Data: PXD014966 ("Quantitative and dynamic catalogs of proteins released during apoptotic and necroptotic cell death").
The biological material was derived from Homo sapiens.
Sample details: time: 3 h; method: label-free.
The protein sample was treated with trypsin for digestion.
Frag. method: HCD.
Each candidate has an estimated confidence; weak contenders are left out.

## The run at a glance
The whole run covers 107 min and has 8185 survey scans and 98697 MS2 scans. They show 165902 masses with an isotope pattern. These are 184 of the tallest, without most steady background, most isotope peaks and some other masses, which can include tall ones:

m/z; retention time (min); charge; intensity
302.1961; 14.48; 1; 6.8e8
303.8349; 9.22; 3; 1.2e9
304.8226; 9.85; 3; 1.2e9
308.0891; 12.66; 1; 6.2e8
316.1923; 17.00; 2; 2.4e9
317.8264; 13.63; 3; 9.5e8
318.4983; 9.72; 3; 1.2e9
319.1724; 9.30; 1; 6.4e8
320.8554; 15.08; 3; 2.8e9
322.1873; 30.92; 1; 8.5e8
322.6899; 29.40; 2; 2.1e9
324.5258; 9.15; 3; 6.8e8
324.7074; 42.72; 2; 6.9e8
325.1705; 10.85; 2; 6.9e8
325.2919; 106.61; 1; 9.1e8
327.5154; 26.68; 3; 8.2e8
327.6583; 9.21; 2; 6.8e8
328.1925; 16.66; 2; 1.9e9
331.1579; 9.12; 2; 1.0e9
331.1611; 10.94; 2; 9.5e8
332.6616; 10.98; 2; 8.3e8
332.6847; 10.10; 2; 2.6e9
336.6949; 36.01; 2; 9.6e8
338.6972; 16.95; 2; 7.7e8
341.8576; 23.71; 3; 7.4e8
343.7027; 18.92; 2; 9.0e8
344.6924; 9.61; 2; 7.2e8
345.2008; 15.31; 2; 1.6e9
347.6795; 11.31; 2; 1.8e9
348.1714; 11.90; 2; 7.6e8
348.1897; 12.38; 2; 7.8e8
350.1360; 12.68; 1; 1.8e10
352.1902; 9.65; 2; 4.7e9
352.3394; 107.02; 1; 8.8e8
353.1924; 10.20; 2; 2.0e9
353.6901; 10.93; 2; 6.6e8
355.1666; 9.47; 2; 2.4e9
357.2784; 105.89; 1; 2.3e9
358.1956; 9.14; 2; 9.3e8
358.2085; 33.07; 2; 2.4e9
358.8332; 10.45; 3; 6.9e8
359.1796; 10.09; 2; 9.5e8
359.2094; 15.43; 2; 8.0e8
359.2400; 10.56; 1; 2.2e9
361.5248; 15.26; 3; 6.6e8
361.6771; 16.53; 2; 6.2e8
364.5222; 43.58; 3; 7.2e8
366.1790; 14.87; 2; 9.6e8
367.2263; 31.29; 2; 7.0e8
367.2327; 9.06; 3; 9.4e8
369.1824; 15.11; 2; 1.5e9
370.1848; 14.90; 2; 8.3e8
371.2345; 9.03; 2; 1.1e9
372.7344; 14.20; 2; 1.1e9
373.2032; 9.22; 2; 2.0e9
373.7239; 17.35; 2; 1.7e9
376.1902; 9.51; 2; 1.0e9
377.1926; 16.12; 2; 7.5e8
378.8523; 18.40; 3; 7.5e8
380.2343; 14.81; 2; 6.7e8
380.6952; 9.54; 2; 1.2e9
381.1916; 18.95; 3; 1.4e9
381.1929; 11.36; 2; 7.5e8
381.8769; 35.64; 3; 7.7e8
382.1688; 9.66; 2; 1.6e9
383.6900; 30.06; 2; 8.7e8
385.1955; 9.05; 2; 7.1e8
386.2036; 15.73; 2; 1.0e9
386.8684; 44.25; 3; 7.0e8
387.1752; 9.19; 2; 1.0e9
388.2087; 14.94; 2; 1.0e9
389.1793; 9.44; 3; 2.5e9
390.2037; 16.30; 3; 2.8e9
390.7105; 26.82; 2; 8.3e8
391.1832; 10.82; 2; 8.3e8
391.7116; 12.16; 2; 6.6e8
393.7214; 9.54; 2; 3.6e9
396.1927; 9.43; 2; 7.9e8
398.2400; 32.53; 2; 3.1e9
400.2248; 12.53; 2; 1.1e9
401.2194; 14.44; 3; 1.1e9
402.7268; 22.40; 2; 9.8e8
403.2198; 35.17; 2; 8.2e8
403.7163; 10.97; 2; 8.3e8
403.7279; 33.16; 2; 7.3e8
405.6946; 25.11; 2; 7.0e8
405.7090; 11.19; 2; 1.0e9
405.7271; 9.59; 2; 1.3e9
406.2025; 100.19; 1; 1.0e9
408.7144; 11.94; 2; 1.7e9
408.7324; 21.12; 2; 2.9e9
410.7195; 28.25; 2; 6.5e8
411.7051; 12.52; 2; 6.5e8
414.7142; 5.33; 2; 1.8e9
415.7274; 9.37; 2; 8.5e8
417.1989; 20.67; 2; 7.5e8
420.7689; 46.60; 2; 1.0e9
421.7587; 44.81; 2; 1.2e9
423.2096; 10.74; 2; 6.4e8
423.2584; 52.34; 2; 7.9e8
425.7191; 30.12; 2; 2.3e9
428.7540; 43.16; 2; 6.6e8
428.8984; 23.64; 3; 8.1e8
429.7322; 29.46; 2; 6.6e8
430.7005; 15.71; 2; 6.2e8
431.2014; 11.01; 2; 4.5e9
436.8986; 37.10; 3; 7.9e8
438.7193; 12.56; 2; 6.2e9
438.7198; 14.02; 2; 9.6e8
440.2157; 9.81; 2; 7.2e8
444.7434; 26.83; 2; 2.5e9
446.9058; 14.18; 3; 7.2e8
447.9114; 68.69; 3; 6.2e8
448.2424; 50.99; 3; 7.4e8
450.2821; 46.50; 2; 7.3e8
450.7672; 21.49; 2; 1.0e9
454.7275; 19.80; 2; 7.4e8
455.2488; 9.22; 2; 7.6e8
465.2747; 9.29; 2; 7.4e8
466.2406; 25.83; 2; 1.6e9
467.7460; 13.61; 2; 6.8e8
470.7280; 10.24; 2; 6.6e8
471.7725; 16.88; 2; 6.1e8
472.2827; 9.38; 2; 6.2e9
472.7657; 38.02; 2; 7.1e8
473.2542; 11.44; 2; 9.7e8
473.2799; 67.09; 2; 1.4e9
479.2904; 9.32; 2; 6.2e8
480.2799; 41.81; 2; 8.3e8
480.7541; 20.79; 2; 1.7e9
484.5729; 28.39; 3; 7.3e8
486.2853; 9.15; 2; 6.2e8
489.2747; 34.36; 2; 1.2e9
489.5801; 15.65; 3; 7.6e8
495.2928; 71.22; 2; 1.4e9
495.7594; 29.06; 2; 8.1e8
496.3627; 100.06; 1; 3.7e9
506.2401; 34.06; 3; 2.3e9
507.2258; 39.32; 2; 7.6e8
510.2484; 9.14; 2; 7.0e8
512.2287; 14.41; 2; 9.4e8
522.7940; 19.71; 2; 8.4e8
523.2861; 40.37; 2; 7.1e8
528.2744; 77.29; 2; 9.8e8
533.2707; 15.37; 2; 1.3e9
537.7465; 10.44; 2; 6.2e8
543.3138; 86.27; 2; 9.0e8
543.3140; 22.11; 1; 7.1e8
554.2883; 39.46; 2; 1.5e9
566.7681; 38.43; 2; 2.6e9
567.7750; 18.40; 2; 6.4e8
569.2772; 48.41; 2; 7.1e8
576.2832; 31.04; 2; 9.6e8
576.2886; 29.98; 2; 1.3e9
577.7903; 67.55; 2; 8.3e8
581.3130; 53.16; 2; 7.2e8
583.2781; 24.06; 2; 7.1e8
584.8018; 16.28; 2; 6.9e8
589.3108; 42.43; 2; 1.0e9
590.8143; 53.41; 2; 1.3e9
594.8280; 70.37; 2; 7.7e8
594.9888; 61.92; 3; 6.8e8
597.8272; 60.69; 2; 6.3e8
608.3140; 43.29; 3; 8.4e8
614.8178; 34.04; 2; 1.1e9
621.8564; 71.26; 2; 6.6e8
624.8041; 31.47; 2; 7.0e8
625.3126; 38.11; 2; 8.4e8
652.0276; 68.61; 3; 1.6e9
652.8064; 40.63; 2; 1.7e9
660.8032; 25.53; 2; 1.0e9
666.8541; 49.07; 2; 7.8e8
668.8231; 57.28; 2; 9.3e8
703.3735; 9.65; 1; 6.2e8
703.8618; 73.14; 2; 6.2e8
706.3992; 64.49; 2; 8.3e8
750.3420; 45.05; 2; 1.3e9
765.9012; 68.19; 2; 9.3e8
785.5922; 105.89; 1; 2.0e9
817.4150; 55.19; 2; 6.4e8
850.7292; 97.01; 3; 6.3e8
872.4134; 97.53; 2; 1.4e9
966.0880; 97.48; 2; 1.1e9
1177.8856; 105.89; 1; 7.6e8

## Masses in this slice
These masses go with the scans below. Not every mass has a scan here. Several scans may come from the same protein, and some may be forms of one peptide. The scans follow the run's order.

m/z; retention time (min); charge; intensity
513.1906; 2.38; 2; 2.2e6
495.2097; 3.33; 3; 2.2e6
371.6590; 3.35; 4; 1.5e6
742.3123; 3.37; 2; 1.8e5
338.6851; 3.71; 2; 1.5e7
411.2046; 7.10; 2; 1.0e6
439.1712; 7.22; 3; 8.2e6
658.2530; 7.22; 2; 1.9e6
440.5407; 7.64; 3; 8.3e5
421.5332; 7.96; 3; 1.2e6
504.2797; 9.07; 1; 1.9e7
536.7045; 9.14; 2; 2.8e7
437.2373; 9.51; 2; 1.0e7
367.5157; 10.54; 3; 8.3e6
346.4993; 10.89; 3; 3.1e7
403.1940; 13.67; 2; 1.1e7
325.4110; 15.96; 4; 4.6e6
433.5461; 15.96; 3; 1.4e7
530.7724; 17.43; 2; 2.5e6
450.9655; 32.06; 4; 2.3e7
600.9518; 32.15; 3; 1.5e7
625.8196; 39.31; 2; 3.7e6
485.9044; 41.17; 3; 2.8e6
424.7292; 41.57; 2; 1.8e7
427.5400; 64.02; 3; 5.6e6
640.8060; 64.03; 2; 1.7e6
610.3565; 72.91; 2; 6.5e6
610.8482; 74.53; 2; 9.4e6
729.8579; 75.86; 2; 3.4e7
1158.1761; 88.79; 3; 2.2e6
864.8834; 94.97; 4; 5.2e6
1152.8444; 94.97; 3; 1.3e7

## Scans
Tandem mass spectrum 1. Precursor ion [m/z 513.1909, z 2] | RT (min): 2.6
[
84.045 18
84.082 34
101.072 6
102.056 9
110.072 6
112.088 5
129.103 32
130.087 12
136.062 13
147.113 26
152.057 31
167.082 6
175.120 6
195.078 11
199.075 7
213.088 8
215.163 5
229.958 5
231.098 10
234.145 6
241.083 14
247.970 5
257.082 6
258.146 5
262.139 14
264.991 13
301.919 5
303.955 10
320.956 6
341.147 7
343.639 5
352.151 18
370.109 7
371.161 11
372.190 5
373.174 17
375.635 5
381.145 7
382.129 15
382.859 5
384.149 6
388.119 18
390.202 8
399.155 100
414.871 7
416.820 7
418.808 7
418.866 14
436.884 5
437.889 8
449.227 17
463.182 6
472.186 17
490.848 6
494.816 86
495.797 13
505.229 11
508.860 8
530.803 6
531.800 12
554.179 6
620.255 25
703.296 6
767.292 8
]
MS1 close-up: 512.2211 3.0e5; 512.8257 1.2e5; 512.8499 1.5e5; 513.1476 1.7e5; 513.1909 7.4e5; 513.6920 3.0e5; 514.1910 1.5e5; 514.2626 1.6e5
Explained peaks: 147.113 y1 +K, 262.139 y2 +D, 390.202 y3 +Q, 505.229 y4 +D, 620.255 y5 +D, 767.292 y6 +M(+15.99), 384.149 y6++, 129.103 y1-H2O, 130.087 y1-NH3, 372.190 y3-H2O, 373.174 y3-NH3, 703.296 y6-CH4SO, 352.151 y6-CH4SO++, 375.635 y6-NH3++, 241.083 b2-H2O, 388.119 b3-H2O, 102.056 a1, 231.098 a2, 84.045 immonium E-H2O, 84.082 immonium K-NH3, 101.072 immonium Q
Best candidate: EEM(+15.99)DDQDK
Reliability: very high, 99%
Protein: Thyroid hormone receptor-associated protein 3 (THRAP3, Q9Y2W1)

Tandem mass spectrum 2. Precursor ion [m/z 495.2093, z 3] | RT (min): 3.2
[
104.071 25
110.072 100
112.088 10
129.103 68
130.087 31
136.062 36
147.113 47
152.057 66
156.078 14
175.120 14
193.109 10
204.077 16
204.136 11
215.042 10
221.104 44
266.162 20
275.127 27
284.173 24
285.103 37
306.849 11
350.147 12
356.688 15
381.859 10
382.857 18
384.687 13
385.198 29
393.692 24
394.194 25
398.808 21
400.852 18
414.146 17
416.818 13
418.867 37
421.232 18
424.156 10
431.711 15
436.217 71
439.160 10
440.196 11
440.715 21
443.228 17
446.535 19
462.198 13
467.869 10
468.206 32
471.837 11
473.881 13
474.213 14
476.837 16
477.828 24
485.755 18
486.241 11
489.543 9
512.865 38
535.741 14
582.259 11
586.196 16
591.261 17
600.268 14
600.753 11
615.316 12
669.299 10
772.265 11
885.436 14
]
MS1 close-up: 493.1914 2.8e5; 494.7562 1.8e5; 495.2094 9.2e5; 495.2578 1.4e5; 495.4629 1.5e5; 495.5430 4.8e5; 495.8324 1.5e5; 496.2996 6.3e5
Explained peaks: 147.113 y1 +K, 284.173 y2 +H, 421.232 y3 +H, 615.316 y5 +GH, 356.688 y6++ +P, 385.198 y7++ +G, 535.741 y10++ +GDE, 600.268 y11++ +E, 285.103 b2 +M(+15.99)H, 414.146 b3 +E, 586.196 b5 +GD, 772.265 b7 +EG, 129.103 y1-H2O, 130.087 y1-NH3, 266.162 y2-H2O, 440.715 y8-H2O++, 591.261 y11-H2O++, 221.104 b2-CH4SO, 350.147 b3-CH4SO, 473.881 p-CH4SO+++, 439.160 int. HEGD, 110.072 immonium H, 474.213 p-CH4SO+++ isotope
Best candidate: M(+15.99)HEGDEGPGHHHK
Reliability: very high, 98%
Protein: Protein S100-A9 (S100A9, P06702)

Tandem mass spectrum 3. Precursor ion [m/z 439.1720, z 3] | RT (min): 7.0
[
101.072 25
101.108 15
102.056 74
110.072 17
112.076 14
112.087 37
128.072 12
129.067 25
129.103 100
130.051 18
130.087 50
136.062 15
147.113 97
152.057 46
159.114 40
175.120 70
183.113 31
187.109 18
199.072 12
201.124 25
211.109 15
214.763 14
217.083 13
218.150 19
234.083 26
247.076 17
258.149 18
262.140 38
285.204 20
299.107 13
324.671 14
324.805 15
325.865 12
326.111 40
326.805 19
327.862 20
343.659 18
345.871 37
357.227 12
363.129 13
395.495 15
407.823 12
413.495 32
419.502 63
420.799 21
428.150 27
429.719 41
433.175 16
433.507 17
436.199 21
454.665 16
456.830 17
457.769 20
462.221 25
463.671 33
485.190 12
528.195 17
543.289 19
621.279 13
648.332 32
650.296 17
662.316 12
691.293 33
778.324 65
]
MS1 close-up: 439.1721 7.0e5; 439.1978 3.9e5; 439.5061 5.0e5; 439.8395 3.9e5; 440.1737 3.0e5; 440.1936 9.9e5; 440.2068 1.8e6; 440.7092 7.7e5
Explained peaks: 147.113 y1 +K, 262.140 y2 +D, 462.221 y4 +AE, 285.204 b2 +RK, 234.083 b3++ +E(+52.91), 363.129 b5++ +EE, 129.103 y1-H2O, 130.087 y1-NH3, 101.108 immonium K, 102.056 immonium E, 112.087 immonium R-NH3
Best candidate: RKEEEEAEDK plus an iron(III) ion in place of three protons (+52.911 Da), site not determined
Reliability: high, 90%
Protein: Calreticulin (CALR, P27797)

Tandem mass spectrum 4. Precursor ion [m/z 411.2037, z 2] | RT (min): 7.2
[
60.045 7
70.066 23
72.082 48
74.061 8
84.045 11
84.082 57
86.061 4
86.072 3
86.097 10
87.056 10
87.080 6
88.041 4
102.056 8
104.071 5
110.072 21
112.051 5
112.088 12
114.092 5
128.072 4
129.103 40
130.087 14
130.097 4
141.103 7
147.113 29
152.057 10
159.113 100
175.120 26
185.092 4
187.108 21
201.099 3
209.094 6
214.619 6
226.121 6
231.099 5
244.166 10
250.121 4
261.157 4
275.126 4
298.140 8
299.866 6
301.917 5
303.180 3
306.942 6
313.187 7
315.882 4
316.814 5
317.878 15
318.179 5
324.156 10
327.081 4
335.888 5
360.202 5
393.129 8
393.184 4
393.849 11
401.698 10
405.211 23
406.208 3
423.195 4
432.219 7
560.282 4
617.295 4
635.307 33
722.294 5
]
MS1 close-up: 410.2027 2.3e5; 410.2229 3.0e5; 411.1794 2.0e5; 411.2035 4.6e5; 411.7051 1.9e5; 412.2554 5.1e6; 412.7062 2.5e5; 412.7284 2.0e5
Explained peaks: 147.113 y1 +K, 261.157 y2 +N, 318.179 y3 +G, 405.211 y4 +S, 635.307 y6 +TE, 187.108 b2 +SV, 129.103 y1-H2O, 130.087 y1-NH3, 617.295 y6-H2O, 60.045 a1, 159.113 a2, 72.082 immonium V, 74.061 immonium T, 84.045 immonium E-H2O, 84.082 immonium K-NH3, 87.056 immonium N, 102.056 immonium E
Best candidate: SVTESGNK
Reliability: very high, 98%
Protein: Telomere-associated protein RIF1 (RIF1, Q5UIP0)

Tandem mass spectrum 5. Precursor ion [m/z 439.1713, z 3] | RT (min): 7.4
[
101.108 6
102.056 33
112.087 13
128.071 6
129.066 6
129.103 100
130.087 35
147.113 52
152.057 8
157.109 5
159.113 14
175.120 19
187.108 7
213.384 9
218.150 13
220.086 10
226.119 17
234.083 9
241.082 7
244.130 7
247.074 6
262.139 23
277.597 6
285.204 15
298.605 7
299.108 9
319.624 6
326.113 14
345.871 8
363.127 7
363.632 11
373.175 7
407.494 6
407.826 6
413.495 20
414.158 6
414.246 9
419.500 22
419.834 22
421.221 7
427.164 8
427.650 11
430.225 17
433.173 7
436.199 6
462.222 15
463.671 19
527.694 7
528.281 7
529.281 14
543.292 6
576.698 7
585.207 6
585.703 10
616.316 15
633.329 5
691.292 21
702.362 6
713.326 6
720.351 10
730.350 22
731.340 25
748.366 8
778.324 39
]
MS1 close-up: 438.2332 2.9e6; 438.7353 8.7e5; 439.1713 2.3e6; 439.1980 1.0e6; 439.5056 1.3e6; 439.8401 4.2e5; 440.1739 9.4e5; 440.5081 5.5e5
Same precursor as scan 3 and at about the same time. The peaks in common include that scan's b2, b3++, b5++, y1, y2 and y4.
Explained peaks: 147.113 y1 +K, 262.139 y2 +D, 462.222 y4 +AE, 285.204 b2 +RK, 234.083 b3++ +E(+52.91), 298.605 b4++ +E, 363.127 b5++ +E, 427.650 b6++ +E, 527.694 b8++ +AE, 585.207 b9++ +D, 129.103 y1-H2O, 130.087 y1-NH3, 244.130 y2-H2O, 373.175 y3-H2O, 576.698 b9-NH3++, 433.173 p-H2O+++, 101.108 immonium K, 102.056 immonium E, 112.087 immonium R-NH3
Best candidate: RKEEEEAEDK with an iron(III) ion in place of three protons (+52.911 Da) (unlocalised)
Reliability: high, 90%
Protein: Calreticulin (CALR, P27797)

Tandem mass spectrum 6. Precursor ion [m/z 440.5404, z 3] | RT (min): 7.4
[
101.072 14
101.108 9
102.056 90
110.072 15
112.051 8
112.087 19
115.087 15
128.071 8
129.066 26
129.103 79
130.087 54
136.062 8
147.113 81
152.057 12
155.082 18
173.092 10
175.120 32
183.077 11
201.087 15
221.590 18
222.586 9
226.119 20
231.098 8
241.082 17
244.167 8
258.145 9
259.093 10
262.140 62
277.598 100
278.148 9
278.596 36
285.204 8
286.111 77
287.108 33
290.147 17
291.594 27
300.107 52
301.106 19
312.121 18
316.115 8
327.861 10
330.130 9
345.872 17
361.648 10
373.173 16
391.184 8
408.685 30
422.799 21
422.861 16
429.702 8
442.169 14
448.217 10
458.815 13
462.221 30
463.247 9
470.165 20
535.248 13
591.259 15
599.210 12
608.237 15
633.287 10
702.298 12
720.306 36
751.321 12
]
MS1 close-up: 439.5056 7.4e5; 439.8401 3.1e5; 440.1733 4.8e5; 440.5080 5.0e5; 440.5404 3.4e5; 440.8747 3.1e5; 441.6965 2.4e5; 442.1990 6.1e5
Explained peaks: 147.113 y1 +K, 262.140 y2 +D, 391.184 y3 +E, 462.221 y4 +A, 591.259 y5 +E, 720.306 y6 +E, 285.204 b2 +RK, 429.702 b6++, 129.103 y1-H2O, 130.087 y1-NH3, 373.173 y3-H2O, 702.298 y6-H2O, 312.121 int. EEA-H2O, 316.115 int. AED, 330.130 int. EEA, 101.108 immonium K, 102.056 immonium E, 112.087 immonium R-NH3
Best candidate: RKEE(+57.02)EEAEDK
Reliability: very low, 30%
Other possibilities: RKE(+57.02)EEEAEDK [very low, 25%]; (+57.02)-RKEEEEAEDK [very low, 15%]
Localization is not certain.
Protein: Calreticulin (CALR, P27797), if the peptide is right

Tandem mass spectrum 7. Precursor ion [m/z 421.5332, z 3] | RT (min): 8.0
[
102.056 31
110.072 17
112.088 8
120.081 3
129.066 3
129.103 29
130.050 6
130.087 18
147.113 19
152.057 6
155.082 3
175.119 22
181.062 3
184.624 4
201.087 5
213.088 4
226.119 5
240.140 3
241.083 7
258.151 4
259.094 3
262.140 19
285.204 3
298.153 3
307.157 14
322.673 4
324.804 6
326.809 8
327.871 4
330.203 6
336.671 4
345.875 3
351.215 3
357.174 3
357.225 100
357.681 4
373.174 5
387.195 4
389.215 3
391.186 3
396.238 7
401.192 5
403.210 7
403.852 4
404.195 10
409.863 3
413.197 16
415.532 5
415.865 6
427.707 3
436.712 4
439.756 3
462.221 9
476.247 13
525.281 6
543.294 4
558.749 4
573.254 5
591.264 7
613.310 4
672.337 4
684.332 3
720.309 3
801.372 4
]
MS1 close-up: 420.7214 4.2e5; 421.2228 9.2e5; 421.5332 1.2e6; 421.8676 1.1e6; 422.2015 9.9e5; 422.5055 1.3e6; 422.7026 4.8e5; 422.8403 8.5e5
Compared with scan 5, this peptide measures about 52.91 Da lighter. Shared peaks include scan 5's b2, y1, y2 and y4. Shifted by that mass, divided by the ion's charge: that scan's b5++ to 336.671, b6++ to 401.192, b9++ to 558.749.
Explained peaks: 147.113 y1 +K, 262.140 y2 +D, 391.186 y3 +E, 462.221 y4 +A, 591.264 y5 +E, 720.309 y6 +E, 285.204 b2 +RK, 543.294 b4 +EE, 672.337 b5 +E, 336.671 b5++, 801.372 b6 +E, 401.192 b6++, 436.712 b7++ +A, 558.749 b9++ +ED, 129.103 y1-H2O, 130.087 y1-NH3, 373.174 y3-H2O, 573.254 y5-H2O, 396.238 b3-H2O, 525.281 b4-H2O, 427.707 b7-H2O++, 415.532 p-H2O+++, 415.865 p-NH3+++, 102.056 immonium E, 112.088 immonium R-NH3
Best candidate: RKEEEEAEDK
Reliability: very high, 99%
Protein: Calreticulin (CALR, P27797)

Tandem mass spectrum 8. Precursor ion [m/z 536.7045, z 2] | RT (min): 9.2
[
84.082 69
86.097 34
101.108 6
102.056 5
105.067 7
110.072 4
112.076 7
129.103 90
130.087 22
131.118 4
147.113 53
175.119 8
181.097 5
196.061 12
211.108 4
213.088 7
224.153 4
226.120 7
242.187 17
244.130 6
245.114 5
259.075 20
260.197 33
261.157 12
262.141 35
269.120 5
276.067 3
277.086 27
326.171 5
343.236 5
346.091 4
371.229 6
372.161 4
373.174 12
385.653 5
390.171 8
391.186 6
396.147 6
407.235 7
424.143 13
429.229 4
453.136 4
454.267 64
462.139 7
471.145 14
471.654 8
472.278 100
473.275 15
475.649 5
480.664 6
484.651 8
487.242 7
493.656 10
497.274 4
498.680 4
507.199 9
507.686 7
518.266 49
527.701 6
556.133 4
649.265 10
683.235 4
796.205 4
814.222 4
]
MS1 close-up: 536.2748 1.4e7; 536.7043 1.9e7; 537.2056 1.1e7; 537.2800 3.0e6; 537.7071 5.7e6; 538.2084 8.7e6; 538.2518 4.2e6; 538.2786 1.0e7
Explained peaks: 147.113 y1 +K, 262.141 y2 +D, 391.186 y3 +E, 649.265 y5 +EE, 242.187 b2 +LK, 424.143 b3 +E(+52.91), 129.103 y1-H2O, 130.087 y1-NH3, 244.130 y2-H2O, 245.114 y2-NH3, 373.174 y3-H2O, 471.654 y7-NH3++, 396.147 a3, 527.701 p-H2O++, 84.082 immonium K-NH3, 86.097 immonium L/I, 101.108 immonium K, 102.056 immonium E
Best candidate: LKEEEEDK, carrying an iron(III) ion in place of three protons (+52.911 Da) at an undetermined site
Reliability: high, 90%
Protein: Calreticulin (CALR, P27797)

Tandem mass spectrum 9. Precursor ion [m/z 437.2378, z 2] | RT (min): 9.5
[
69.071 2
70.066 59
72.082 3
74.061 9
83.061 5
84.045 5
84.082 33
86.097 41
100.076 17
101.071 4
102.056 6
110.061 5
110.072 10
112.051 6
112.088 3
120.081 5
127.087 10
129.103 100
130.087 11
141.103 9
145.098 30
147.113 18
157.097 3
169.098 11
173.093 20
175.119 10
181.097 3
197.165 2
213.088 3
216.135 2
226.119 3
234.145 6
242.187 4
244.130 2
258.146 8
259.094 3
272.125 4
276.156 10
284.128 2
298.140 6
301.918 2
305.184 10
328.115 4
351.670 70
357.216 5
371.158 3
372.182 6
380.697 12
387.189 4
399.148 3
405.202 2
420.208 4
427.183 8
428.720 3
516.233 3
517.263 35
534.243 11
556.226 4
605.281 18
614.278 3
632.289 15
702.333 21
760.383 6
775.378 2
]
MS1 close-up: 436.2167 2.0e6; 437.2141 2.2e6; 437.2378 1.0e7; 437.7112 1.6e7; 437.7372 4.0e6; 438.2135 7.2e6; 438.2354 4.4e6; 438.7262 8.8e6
Explained peaks: 147.113 y1 +K, 234.145 y2 +S, 305.184 y3 +A, 420.208 y4 +D, 517.263 y5 +P, 632.289 y6 +D, 760.383 y7 +K, 380.697 y7++, 242.187 b2 +IK, 357.216 b3 +D, 129.103 y1-H2O, 130.087 y1-NH3, 216.135 y2-H2O, 614.278 y6-H2O, 372.182 y7-NH3++, 428.720 p-NH3++, 328.115 int. DPD, 371.158 int. PDAS, 70.066 immonium P, 84.082 immonium K-NH3, 86.097 immonium L/I
Best candidate: IKDPDASK
Reliability: very high, 99%
Protein: Calreticulin (CALR, P27797)

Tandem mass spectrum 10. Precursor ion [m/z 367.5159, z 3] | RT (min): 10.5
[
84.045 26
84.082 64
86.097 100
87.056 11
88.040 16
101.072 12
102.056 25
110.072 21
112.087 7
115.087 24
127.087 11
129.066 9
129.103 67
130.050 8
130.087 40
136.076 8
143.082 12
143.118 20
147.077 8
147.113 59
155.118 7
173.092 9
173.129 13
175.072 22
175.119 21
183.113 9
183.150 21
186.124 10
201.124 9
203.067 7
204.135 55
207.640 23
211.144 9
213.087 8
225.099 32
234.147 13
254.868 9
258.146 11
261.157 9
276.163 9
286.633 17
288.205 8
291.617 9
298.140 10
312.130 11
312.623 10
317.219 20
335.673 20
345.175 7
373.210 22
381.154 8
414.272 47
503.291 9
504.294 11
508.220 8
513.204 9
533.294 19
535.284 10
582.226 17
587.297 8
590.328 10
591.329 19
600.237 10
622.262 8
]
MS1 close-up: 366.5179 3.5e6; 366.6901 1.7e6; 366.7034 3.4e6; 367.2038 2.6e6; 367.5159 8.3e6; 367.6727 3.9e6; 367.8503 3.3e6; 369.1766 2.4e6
Explained peaks: 147.113 y1 +K, 204.135 y2 +G, 317.219 y3 +I, 414.272 y4 +P, 207.640 y4++, 225.099 b2 +SH, 312.130 b3 +S, 513.204 b5 +SN, 600.237 b6 +S, 129.103 y1-H2O, 130.087 y1-NH3, 186.124 y2-H2O, 381.154 b4-H2O, 582.226 b6-H2O, 291.617 b6-H2O++, 84.082 immonium K-NH3, 86.097 immonium L/I, 87.056 immonium N, 110.072 immonium H
Best candidate: SHSSNSSPIGK
Reliability: very high, 99%
Protein: Telomere-associated protein RIF1 (RIF1, Q5UIP0)

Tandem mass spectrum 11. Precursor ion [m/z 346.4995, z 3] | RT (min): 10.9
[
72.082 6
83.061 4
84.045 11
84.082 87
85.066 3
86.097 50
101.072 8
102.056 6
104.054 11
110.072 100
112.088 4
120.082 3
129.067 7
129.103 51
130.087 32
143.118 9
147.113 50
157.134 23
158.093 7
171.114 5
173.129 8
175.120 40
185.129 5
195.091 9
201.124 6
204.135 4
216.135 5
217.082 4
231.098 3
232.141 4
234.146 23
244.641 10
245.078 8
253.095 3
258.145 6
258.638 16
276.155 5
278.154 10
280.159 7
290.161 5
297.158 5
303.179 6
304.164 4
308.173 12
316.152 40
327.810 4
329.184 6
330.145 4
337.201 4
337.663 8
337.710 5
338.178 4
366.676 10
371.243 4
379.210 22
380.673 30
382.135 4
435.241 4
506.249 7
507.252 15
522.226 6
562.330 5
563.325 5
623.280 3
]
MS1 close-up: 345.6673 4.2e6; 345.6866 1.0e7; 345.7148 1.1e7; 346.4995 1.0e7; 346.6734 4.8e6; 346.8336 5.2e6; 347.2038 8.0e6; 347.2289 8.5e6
Explained peaks: 147.113 y1 +K, 278.154 y2 +M, 522.226 y4 +DE, 330.145 y5++ +H, 195.091 b2 +HG, 308.173 b3 +L, 379.210 b4 +A, 258.638 b5++ +H, 316.152 b6++ +D, 380.673 b7++ +E, 129.103 y1-H2O, 130.087 y1-NH3, 290.161 b3-H2O, 143.118 int. GL-CO, 157.134 int. LA-CO, 171.114 int. GL, 185.129 int. LA, 217.082 int. DE-CO, 245.078 int. DE, 253.095 int. HD, 382.135 int. HDE, 84.045 immonium E-H2O, 84.082 immonium K-NH3, 86.097 immonium L/I, 102.056 immonium E, 104.054 immonium M, 110.072 immonium H
Best candidate: HGLAHDEMK
Reliability: very high, 99%
Protein: Thyroid hormone receptor-associated protein 3 (THRAP3, Q9Y2W1)

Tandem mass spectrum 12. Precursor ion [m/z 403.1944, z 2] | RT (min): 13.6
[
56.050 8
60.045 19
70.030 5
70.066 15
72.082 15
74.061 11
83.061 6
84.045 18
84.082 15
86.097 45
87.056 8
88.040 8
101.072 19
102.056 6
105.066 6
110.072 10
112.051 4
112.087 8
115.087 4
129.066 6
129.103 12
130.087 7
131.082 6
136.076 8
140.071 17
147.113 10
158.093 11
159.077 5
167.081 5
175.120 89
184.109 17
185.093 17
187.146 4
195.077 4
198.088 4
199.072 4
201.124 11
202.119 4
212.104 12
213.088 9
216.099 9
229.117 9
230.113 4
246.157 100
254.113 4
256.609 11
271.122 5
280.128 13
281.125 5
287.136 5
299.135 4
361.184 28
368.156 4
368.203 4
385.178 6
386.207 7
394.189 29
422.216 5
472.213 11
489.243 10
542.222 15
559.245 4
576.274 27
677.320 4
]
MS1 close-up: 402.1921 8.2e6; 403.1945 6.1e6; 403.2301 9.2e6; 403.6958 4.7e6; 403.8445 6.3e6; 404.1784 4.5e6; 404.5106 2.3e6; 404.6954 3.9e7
Explained peaks: 175.120 y1 +R, 246.157 y2 +A, 361.184 y3 +D, 489.243 y4 +Q, 576.274 y5 +S, 677.320 y6 +T, 230.113 b2 +QT, 158.093 y1-NH3, 472.213 y4-NH3, 559.245 y5-NH3, 280.128 y5-NH3++, 212.104 b2-H2O, 213.088 b2-NH3, 299.135 b3-H2O, 542.222 b5-H2O, 101.072 a1, 202.119 a2, 394.189 p-H2O++, 198.088 int. SQ-H2O, 216.099 int. SQ, 60.045 immonium S, 74.061 immonium T, 84.045 immonium Q-NH3, 88.040 immonium D, 112.087 immonium R-NH3
Best candidate: QTSQDAR
Reliability: very high, 99%
Protein: Calreticulin (CALR, P27797)

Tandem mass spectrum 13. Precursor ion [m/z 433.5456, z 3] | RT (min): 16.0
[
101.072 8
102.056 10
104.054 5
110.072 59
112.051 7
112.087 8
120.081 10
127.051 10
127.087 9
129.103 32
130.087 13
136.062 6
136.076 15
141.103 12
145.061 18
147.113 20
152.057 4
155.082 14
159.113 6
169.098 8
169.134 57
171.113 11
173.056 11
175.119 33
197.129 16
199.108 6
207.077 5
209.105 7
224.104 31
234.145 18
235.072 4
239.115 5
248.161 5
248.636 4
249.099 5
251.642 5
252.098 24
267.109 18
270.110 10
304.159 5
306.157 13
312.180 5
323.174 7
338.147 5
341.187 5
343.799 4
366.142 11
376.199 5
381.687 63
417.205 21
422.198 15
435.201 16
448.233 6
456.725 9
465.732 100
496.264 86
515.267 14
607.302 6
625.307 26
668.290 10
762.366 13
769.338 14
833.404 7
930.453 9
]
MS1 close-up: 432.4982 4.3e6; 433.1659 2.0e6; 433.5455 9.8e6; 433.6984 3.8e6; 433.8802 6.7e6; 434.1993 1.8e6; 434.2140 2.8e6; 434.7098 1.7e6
Explained peaks: 175.119 y1 +R, 312.180 y2 +H, 496.264 y4 +PS, 248.636 y4++, 625.307 y5 +E, 762.366 y6 +H, 381.687 y6++, 833.404 y7 +A, 417.205 y7++, 930.453 y8 +P, 465.732 y8++, 515.267 y9++ +V, 376.199 y10+++ +P, 173.056 b2 +DG, 270.110 b3 +P, 607.302 y5-H2O, 456.725 y8-H2O++, 252.098 b3-H2O, 145.061 a2, 127.087 int. GP-CO, 141.103 int. PA-CO, 155.082 int. GP, 169.098 int. PA, 169.134 int. PV-CO, 197.129 int. PV, 209.105 int. AH, 239.115 int. HE-CO, 249.099 int. HE-H2O, 267.109 int. HE, 306.157 int. PAH, 338.147 int. AHE, 435.201 int. PAHE, 102.056 immonium E, 110.072 immonium H, 112.087 immonium R-NH3
Best candidate: DGPVPAHEPSHR
Reliability: very high, 99%
Protein: Coiled-coil domain-containing protein 9 (CCDC9, Q9Y3X0)

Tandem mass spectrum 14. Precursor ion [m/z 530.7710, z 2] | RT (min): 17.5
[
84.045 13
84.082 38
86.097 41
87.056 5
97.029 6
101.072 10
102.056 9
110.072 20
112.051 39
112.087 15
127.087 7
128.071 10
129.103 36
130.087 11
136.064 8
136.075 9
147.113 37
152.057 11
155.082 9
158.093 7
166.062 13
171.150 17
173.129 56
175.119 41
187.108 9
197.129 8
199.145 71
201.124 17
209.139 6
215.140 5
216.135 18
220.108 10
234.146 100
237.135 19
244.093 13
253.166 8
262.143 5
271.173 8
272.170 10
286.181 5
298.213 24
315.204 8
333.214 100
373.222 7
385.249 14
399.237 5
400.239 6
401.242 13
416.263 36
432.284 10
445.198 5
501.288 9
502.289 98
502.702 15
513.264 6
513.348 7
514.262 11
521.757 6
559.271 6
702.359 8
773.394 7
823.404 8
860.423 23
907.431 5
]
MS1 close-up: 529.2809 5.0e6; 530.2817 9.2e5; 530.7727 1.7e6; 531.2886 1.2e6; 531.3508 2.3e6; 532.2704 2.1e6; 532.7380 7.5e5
Explained peaks: 175.119 y1 +R, 373.222 y3 +PT, 702.359 y6 +NNT, 773.394 y7 +A, 860.423 y8 +S, 201.124 b2 +SL, 158.093 y1-NH3, 173.129 a2, 86.097 immonium L/I, 87.056 immonium N, 112.087 immonium R-NH3
Best candidate: SLSANNTPTR
Reliability: moderate, 70%
Protein: Cell division cycle protein 23 homolog (CDC23, Q9UJX2), if the peptide is right

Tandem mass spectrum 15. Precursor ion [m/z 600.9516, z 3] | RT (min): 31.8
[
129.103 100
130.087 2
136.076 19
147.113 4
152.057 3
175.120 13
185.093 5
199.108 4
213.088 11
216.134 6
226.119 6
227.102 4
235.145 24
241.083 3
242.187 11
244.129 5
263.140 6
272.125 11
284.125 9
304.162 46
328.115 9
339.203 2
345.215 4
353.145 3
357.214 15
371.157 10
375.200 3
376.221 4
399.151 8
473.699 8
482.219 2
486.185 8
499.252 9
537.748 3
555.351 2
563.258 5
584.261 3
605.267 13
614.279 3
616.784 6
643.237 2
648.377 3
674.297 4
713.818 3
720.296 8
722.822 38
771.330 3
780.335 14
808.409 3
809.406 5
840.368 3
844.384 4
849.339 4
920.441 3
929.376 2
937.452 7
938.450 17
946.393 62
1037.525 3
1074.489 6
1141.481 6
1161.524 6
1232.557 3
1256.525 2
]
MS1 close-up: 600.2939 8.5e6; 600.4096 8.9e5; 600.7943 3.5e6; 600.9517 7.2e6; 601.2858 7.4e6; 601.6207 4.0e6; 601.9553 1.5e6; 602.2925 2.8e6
Relative to scan 9, this peptide measures about 927.37 Da heavier. Recurring here: scan 9's b2 and b3. Moved by the same mass, divided by the ion's charge: that scan's y1 to 1074.489 (y8 here), y2 to 1161.524 (y9 here), y3 to 1232.557 (y10 here), y7++ to 844.384 (y14++ here).
Explained peaks: 175.120 y1 +R, 304.162 y2 +E, 605.267 y4 +WD, 720.296 y5 +D, 849.339 y6 +E, 946.393 y7 +P, 473.699 y7++, 1074.489 y8 +K, 537.748 y8++, 1161.524 y9 +S, 1232.557 y10 +A, 616.784 y10++, 674.297 y11++ +D, 722.822 y12++ +P, 482.219 y12+++, 780.335 y13++ +D, 844.384 y14++ +K, 563.258 y14+++, 242.187 b2 +IK, 357.214 b3 +D, 713.818 y12-H2O++, 771.330 y13-H2O++, 339.203 b3-H2O, 185.093 int. DP-CO, 199.108 int. PE-CO, 213.088 int. DP, 216.134 int. SK, 227.102 int. PE, 244.129 int. KD, 284.125 int. PDA, 328.115 int. DPD, 371.157 int. PDAS, 399.151 int. DPDA, 499.252 int. PDASK, 643.237 int. PEDWD
Best candidate: IKDPDASKPEDWDER
Reliability: very high, 99%
Protein: Calreticulin (CALR, P27797)

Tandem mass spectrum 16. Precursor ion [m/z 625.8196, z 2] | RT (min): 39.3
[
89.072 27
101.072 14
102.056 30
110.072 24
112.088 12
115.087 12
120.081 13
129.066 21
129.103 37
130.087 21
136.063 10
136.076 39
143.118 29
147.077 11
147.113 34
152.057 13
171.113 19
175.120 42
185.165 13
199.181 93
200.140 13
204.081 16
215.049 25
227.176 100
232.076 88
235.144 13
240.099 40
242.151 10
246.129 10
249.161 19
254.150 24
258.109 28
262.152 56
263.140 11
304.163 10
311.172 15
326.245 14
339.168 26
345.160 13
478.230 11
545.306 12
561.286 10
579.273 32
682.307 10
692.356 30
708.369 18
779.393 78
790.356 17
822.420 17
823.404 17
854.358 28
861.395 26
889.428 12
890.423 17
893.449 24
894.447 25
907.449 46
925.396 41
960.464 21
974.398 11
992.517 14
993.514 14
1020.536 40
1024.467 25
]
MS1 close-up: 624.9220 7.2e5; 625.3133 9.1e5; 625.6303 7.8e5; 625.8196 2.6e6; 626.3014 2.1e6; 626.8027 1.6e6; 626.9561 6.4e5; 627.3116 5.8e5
Explained peaks: 147.113 y1 +K, 682.307 y6, 854.358 y8 +GD, 925.396 y9 +A, 1024.467 y10 +V, 227.176 b2 +IL, 326.245 b3 +V, 129.103 y1-H2O, 130.087 y1-NH3, 790.356 y8-CH4SO, 861.395 y9-CH4SO, 960.464 y10-CH4SO, 199.181 a2
Best candidate: ILVAGDSM(+15.99)DSVK
Reliability: high, 90%
Protein: AP-2 complex subunit alpha-1 (AP2A1, O95782)

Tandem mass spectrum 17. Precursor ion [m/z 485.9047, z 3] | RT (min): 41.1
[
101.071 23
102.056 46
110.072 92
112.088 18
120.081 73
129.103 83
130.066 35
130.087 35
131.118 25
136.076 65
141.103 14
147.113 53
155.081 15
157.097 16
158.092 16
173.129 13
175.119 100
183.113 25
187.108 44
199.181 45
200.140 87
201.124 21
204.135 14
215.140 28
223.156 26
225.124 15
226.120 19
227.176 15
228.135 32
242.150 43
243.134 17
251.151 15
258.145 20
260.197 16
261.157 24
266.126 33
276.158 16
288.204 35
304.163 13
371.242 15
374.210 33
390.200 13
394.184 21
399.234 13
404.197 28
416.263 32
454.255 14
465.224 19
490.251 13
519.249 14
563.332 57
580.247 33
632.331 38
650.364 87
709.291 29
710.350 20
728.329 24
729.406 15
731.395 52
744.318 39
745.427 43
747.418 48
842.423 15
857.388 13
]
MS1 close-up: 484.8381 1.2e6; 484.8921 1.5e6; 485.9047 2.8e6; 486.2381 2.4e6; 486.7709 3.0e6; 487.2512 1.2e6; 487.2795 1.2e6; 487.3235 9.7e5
Explained peaks: 175.119 y1 +R, 288.204 y2 +I, 416.263 y3 +Q, 563.332 y4 +F, 650.364 y5 +S, 747.418 y6 +P, 374.210 y6++, 266.126 b3 +AGH, 394.184 b4 +Q, 465.224 b5 +A, 580.247 b6 +D, 709.291 b7 +E, 158.092 y1-NH3, 399.234 y3-NH3, 729.406 y6-H2O, 101.071 a2, 102.056 immonium E, 110.072 immonium H, 112.088 immonium R-NH3, 120.081 immonium F
Best candidate: AGHQADEPSFQIR
Reliability: very high, 99%
Protein: Ras-related protein Rab-37 (RAB37, Q96AX2)

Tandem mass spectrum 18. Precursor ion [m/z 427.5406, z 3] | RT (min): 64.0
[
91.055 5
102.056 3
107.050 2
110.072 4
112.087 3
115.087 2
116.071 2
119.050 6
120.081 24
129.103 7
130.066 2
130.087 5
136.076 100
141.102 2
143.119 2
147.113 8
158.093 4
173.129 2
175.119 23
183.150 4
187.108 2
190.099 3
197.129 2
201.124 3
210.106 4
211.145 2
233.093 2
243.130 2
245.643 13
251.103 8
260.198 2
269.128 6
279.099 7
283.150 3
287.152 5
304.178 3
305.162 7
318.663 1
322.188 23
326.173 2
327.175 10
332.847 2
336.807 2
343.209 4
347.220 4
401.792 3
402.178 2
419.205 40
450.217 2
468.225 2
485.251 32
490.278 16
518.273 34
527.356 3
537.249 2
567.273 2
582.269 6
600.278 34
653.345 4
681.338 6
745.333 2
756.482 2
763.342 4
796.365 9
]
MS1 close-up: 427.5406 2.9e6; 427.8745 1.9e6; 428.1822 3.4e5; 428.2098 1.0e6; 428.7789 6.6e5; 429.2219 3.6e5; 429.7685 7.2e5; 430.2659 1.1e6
Explained peaks: 175.119 y1 +R, 322.188 y2 +F, 485.251 y3 +Y, 243.130 y3++, 600.278 y4 +D, 763.342 y5 +Y, 567.273 y8++ +RDV, 304.178 b2 +FR, 419.205 b3 +D, 210.106 b3++, 518.273 b4 +V, 681.338 b5 +Y, 796.365 b6 +D, 158.093 y1-NH3, 305.162 y2-NH3, 468.225 y3-NH3, 582.269 y4-H2O, 745.333 y5-H2O, 287.152 b2-NH3, 402.178 b3-NH3, 490.278 a4, 653.345 a5, 251.103 int. YD-CO, 279.099 int. YD, 112.087 immonium R-NH3, 120.081 immonium F, 136.076 immonium Y
Best candidate: FRDVYDYFR
Reliability: very high, 99%
Protein: Protein farnesyltransferase/geranylgeranyltransferase type-1 subunit alpha (FNTA, P49354)

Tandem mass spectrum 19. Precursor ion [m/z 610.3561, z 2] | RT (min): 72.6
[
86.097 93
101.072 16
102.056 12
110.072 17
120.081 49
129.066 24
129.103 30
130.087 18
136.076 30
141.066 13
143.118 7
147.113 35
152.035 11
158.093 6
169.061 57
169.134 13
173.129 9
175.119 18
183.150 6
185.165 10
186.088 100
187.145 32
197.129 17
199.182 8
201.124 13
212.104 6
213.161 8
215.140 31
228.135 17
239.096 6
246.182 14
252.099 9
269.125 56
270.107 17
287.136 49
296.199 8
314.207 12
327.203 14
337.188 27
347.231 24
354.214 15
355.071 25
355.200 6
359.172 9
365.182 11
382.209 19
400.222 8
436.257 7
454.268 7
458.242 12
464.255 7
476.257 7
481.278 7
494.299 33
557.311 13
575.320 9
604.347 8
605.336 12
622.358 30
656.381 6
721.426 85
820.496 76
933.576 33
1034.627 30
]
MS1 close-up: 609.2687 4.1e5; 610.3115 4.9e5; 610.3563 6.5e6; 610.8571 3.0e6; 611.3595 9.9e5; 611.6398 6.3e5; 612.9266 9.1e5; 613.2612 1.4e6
Explained peaks: 147.113 y1 +K, 246.182 y2 +V, 347.231 y3 +T, 494.299 y4 +F, 622.358 y5 +Q, 721.426 y6 +V, 820.496 y7 +V, 933.576 y8 +L, 1034.627 y9 +T, 186.088 b2 +GQ, 287.136 b3 +T, 400.222 b4 +L, 129.103 y1-H2O, 130.087 y1-NH3, 604.347 y5-H2O, 605.336 y5-NH3, 169.061 b2-NH3, 269.125 b3-H2O, 270.107 b3-NH3, 382.209 b4-H2O, 481.278 b5-H2O, 158.093 a2, 173.129 int. TV-CO, 185.165 int. LV-CO, 187.145 int. TL-CO, 197.129 int. TL-H2O, 201.124 int. TV, 213.161 int. LV, 215.140 int. TL, 228.135 int. VQ, 296.199 int. TLV-H2O, 314.207 int. TLV, 327.203 int. VVQ, 86.097 immonium L/I, 101.072 immonium Q, 120.081 immonium F
Best candidate: GQTLVVQFTVK
Reliability: very high, 99%
Protein: Calreticulin (CALR, P27797)

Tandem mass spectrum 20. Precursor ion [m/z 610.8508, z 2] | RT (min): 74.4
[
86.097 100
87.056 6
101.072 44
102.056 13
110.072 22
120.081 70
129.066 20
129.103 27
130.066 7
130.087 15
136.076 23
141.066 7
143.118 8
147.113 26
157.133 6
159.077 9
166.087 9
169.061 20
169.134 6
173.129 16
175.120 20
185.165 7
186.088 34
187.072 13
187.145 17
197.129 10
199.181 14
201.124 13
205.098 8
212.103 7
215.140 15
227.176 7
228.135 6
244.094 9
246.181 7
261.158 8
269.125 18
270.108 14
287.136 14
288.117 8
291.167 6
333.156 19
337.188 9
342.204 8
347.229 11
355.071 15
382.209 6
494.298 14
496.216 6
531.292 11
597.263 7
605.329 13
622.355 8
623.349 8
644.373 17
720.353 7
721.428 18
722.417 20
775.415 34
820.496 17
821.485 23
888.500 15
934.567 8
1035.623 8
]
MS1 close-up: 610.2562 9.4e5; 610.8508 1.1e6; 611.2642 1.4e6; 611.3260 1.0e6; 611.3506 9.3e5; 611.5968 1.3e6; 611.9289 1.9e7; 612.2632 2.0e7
Against scan 19, the neutral mass is about 0.99 Da heavier. Recurring here: that scan's b2, b3, y1, y2, y3 and y4. Shifted by that mass: scan 19's y5 to 623.349, y6 to 722.417, y7 to 821.485, y8 to 934.567, y9 to 1035.623.
Explained peaks: 147.113 y1 +K, 246.181 y2 +V, 347.229 y3 +T, 494.298 y4 +F, 623.349 y5 +Q(+0.98), 722.417 y6 +V, 821.485 y7 +V, 934.567 y8 +L, 1035.623 y9 +T, 186.088 b2 +GQ, 287.136 b3 +T, 129.103 y1-H2O, 130.087 y1-NH3, 605.329 y5-H2O, 169.061 b2-NH3, 269.125 b3-H2O, 270.108 b3-NH3, 382.209 b4-H2O, 173.129 int. TV-CO, 187.145 int. TL-CO, 197.129 int. TL-H2O, 201.124 int. TV, 215.140 int. TL, 86.097 immonium L/I, 101.072 immonium Q, 120.081 immonium F
Best candidate: GQTLVVQ(+0.98)FTVK
Reliability: moderate, 75%
Protein: Calreticulin (CALR, P27797), if the peptide is right

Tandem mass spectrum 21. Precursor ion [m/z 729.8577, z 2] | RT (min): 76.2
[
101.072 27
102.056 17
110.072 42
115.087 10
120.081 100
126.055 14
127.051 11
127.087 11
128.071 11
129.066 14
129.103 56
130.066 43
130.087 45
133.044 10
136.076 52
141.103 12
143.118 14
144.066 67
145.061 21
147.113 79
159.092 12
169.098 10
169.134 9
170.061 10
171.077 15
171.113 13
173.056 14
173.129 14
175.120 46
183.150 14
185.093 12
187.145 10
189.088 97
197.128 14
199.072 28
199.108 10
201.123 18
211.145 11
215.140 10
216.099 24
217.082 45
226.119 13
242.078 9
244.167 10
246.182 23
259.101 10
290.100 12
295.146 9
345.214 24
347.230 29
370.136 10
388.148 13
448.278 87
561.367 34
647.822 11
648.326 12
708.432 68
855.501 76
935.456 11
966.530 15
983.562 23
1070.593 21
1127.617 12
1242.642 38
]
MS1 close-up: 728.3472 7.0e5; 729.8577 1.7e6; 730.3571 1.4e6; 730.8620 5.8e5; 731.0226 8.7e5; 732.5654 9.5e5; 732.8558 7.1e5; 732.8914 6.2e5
Explained peaks: -
Best candidate: unidentified

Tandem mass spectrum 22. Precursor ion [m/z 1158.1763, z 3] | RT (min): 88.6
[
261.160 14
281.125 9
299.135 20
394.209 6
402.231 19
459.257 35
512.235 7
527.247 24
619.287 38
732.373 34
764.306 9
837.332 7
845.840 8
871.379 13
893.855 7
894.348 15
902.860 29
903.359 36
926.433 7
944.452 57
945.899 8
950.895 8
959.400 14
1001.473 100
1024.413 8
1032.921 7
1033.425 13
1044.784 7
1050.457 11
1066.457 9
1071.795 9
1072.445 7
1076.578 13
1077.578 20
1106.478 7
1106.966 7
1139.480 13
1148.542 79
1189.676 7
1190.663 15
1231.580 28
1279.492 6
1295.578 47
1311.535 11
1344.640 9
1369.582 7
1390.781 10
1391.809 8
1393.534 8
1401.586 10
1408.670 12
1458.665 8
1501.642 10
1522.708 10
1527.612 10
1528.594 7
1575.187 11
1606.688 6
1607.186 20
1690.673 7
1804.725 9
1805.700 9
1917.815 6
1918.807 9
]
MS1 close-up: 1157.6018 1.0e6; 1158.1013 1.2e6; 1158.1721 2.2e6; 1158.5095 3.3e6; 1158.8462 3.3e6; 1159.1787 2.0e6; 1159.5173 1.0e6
Explained peaks: 402.231 y4, 459.257 y5 +G, 619.287 y6 +C(+57.02), 732.373 y7 +I, 944.452 y9 +PD, 1001.473 y10 +G, 1148.542 y11 +F, 1295.578 y12 +M(+15.99), 1408.670 y13 +I, 1522.708 y14 +N, 1606.688 y29++, 261.160 b2 +LF, 926.433 y9-H2O, 1231.580 y12-CH4SO, 1024.413 b18-NH3++, 281.125 int. PNS-H2O, 299.135 int. PNS, 527.247 int. PNSLD, 1607.186 y29++ isotope
Best candidate: LFPNSLDQTDMHGDSEYNIM(+15.99)FGPDIC(+57.02)GPGTK
Reliability: high, 90%
Protein: Calreticulin (CALR, P27797)

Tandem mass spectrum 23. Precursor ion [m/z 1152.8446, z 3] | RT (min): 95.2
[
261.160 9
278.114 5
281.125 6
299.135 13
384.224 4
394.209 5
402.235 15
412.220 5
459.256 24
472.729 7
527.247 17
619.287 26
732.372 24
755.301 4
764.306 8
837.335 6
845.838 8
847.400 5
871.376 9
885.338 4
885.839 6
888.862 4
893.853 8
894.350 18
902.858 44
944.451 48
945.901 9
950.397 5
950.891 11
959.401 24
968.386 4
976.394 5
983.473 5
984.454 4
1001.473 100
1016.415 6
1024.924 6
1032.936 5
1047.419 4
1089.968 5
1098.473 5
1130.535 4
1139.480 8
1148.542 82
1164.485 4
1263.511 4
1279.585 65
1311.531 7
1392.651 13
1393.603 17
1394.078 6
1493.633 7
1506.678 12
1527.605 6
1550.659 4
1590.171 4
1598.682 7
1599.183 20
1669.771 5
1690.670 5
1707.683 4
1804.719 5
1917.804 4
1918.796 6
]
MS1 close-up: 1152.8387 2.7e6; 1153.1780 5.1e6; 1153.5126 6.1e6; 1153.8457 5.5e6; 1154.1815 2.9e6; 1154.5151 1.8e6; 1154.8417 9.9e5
Relative to scan 22, this peptide measures about 16.00 Da lighter. Recurring here: scan 22's b2, y4, y5, y6, y7, y9, y10 and y11. Moved by the same mass, divided by the ion's charge: scan 22's y12 to 1279.585, y29++ to 1598.682.
Explained peaks: 402.235 y4, 459.256 y5 +G, 619.287 y6 +C(+57.02), 732.372 y7 +I, 847.400 y8 +D, 944.451 y9 +P, 472.729 y9++, 1001.473 y10 +G, 1148.542 y11 +F, 1279.585 y12 +M, 1669.771 y15 +YNI, 1598.682 y29++, 261.160 b2 +LF, 1032.936 b18++, 384.224 y4-H2O, 984.454 y10-NH3, 1130.535 y11-H2O, 1590.171 y29-NH3++, 278.114 int. YN, 281.125 int. PNS-H2O, 299.135 int. PNS, 412.220 int. PNSL, 527.247 int. PNSLD, 1599.183 y29++ isotope
Best candidate: LFPNSLDQTDMHGDSEYNIMFGPDIC(+57.02)GPGTK
Reliability: high, 90%
Protein: Calreticulin (CALR, P27797)

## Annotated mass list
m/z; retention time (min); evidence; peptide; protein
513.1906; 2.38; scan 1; EEM(+15.99)DDQDK; THRAP3
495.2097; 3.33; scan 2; M(+15.99)HEGDEGPGHHHK; S100A9
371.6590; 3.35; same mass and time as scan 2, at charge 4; M(+15.99)HEGDEGPGHHHK; S100A9
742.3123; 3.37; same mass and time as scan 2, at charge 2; M(+15.99)HEGDEGPGHHHK; S100A9
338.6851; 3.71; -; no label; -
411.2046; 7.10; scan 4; SVTESGNK; RIF1
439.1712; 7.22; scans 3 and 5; RKEEEEAEDK with an iron(III) ion in place of three protons (+52.911 Da) (unlocalised); CALR
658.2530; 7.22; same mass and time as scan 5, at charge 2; RKEEEEAEDK, carrying an iron(III) ion in place of three protons (+52.911 Da) at an undetermined site; CALR
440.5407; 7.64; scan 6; RKEE(+57.02)EEAEDK (only a guess); CALR, if the peptide is right
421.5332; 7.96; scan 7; RKEEEEAEDK; CALR
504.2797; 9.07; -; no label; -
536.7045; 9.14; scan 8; LKEEEEDK with an iron(III) ion in place of three protons (+52.911 Da); the site is not settled; CALR
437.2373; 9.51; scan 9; IKDPDASK; CALR
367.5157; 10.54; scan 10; SHSSNSSPIGK; RIF1
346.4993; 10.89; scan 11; HGLAHDEMK; THRAP3
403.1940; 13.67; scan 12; QTSQDAR; CALR
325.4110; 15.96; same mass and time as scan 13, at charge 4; DGPVPAHEPSHR; CCDC9
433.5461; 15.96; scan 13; DGPVPAHEPSHR; CCDC9
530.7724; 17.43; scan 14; SLSANNTPTR (uncertain); CDC23, if the peptide is right
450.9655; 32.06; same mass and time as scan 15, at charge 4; IKDPDASKPEDWDER; CALR
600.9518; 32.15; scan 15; IKDPDASKPEDWDER; CALR
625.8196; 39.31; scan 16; ILVAGDSM(+15.99)DSVK; AP2A1
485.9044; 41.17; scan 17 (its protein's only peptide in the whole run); AGHQADEPSFQIR; RAB37 (rests on one peptide)
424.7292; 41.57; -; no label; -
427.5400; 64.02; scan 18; FRDVYDYFR; FNTA
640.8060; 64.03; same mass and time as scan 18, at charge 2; FRDVYDYFR; FNTA
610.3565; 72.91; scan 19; GQTLVVQFTVK; CALR
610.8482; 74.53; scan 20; GQTLVVQ(+0.98)FTVK (uncertain); CALR, if the peptide is right
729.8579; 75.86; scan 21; no label; -
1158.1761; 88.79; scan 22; LFPNSLDQTDMHGDSEYNIM(+15.99)FGPDIC(+57.02)GPGTK; CALR
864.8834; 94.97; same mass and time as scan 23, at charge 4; LFPNSLDQTDMHGDSEYNIMFGPDIC(+57.02)GPGTK; CALR
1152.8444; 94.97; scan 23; LFPNSLDQTDMHGDSEYNIMFGPDIC(+57.02)GPGTK; CALR

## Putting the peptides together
- Scans 1 and 11: 2 peptides of Thyroid hormone receptor-associated protein 3 (THRAP3, Q9Y2W1). These scans cover residues 428-435 and 689-697 of its 955 residues.
- Scans 3, 5, 7, 8, 9, 12, 15, 19, 22 and 23: 7 peptides of Calreticulin (CALR, P27797). These scans cover residues 67-73, 88-98, 112-142, 208-222, 367-374 and 376-385 of its 417 residues. Scans 6 and 20 may belong here too.
- Scans 4 and 10: 2 peptides of Telomere-associated protein RIF1 (RIF1, Q5UIP0). These scans cover residues 511-518 and 2228-2238 of its 2472 residues.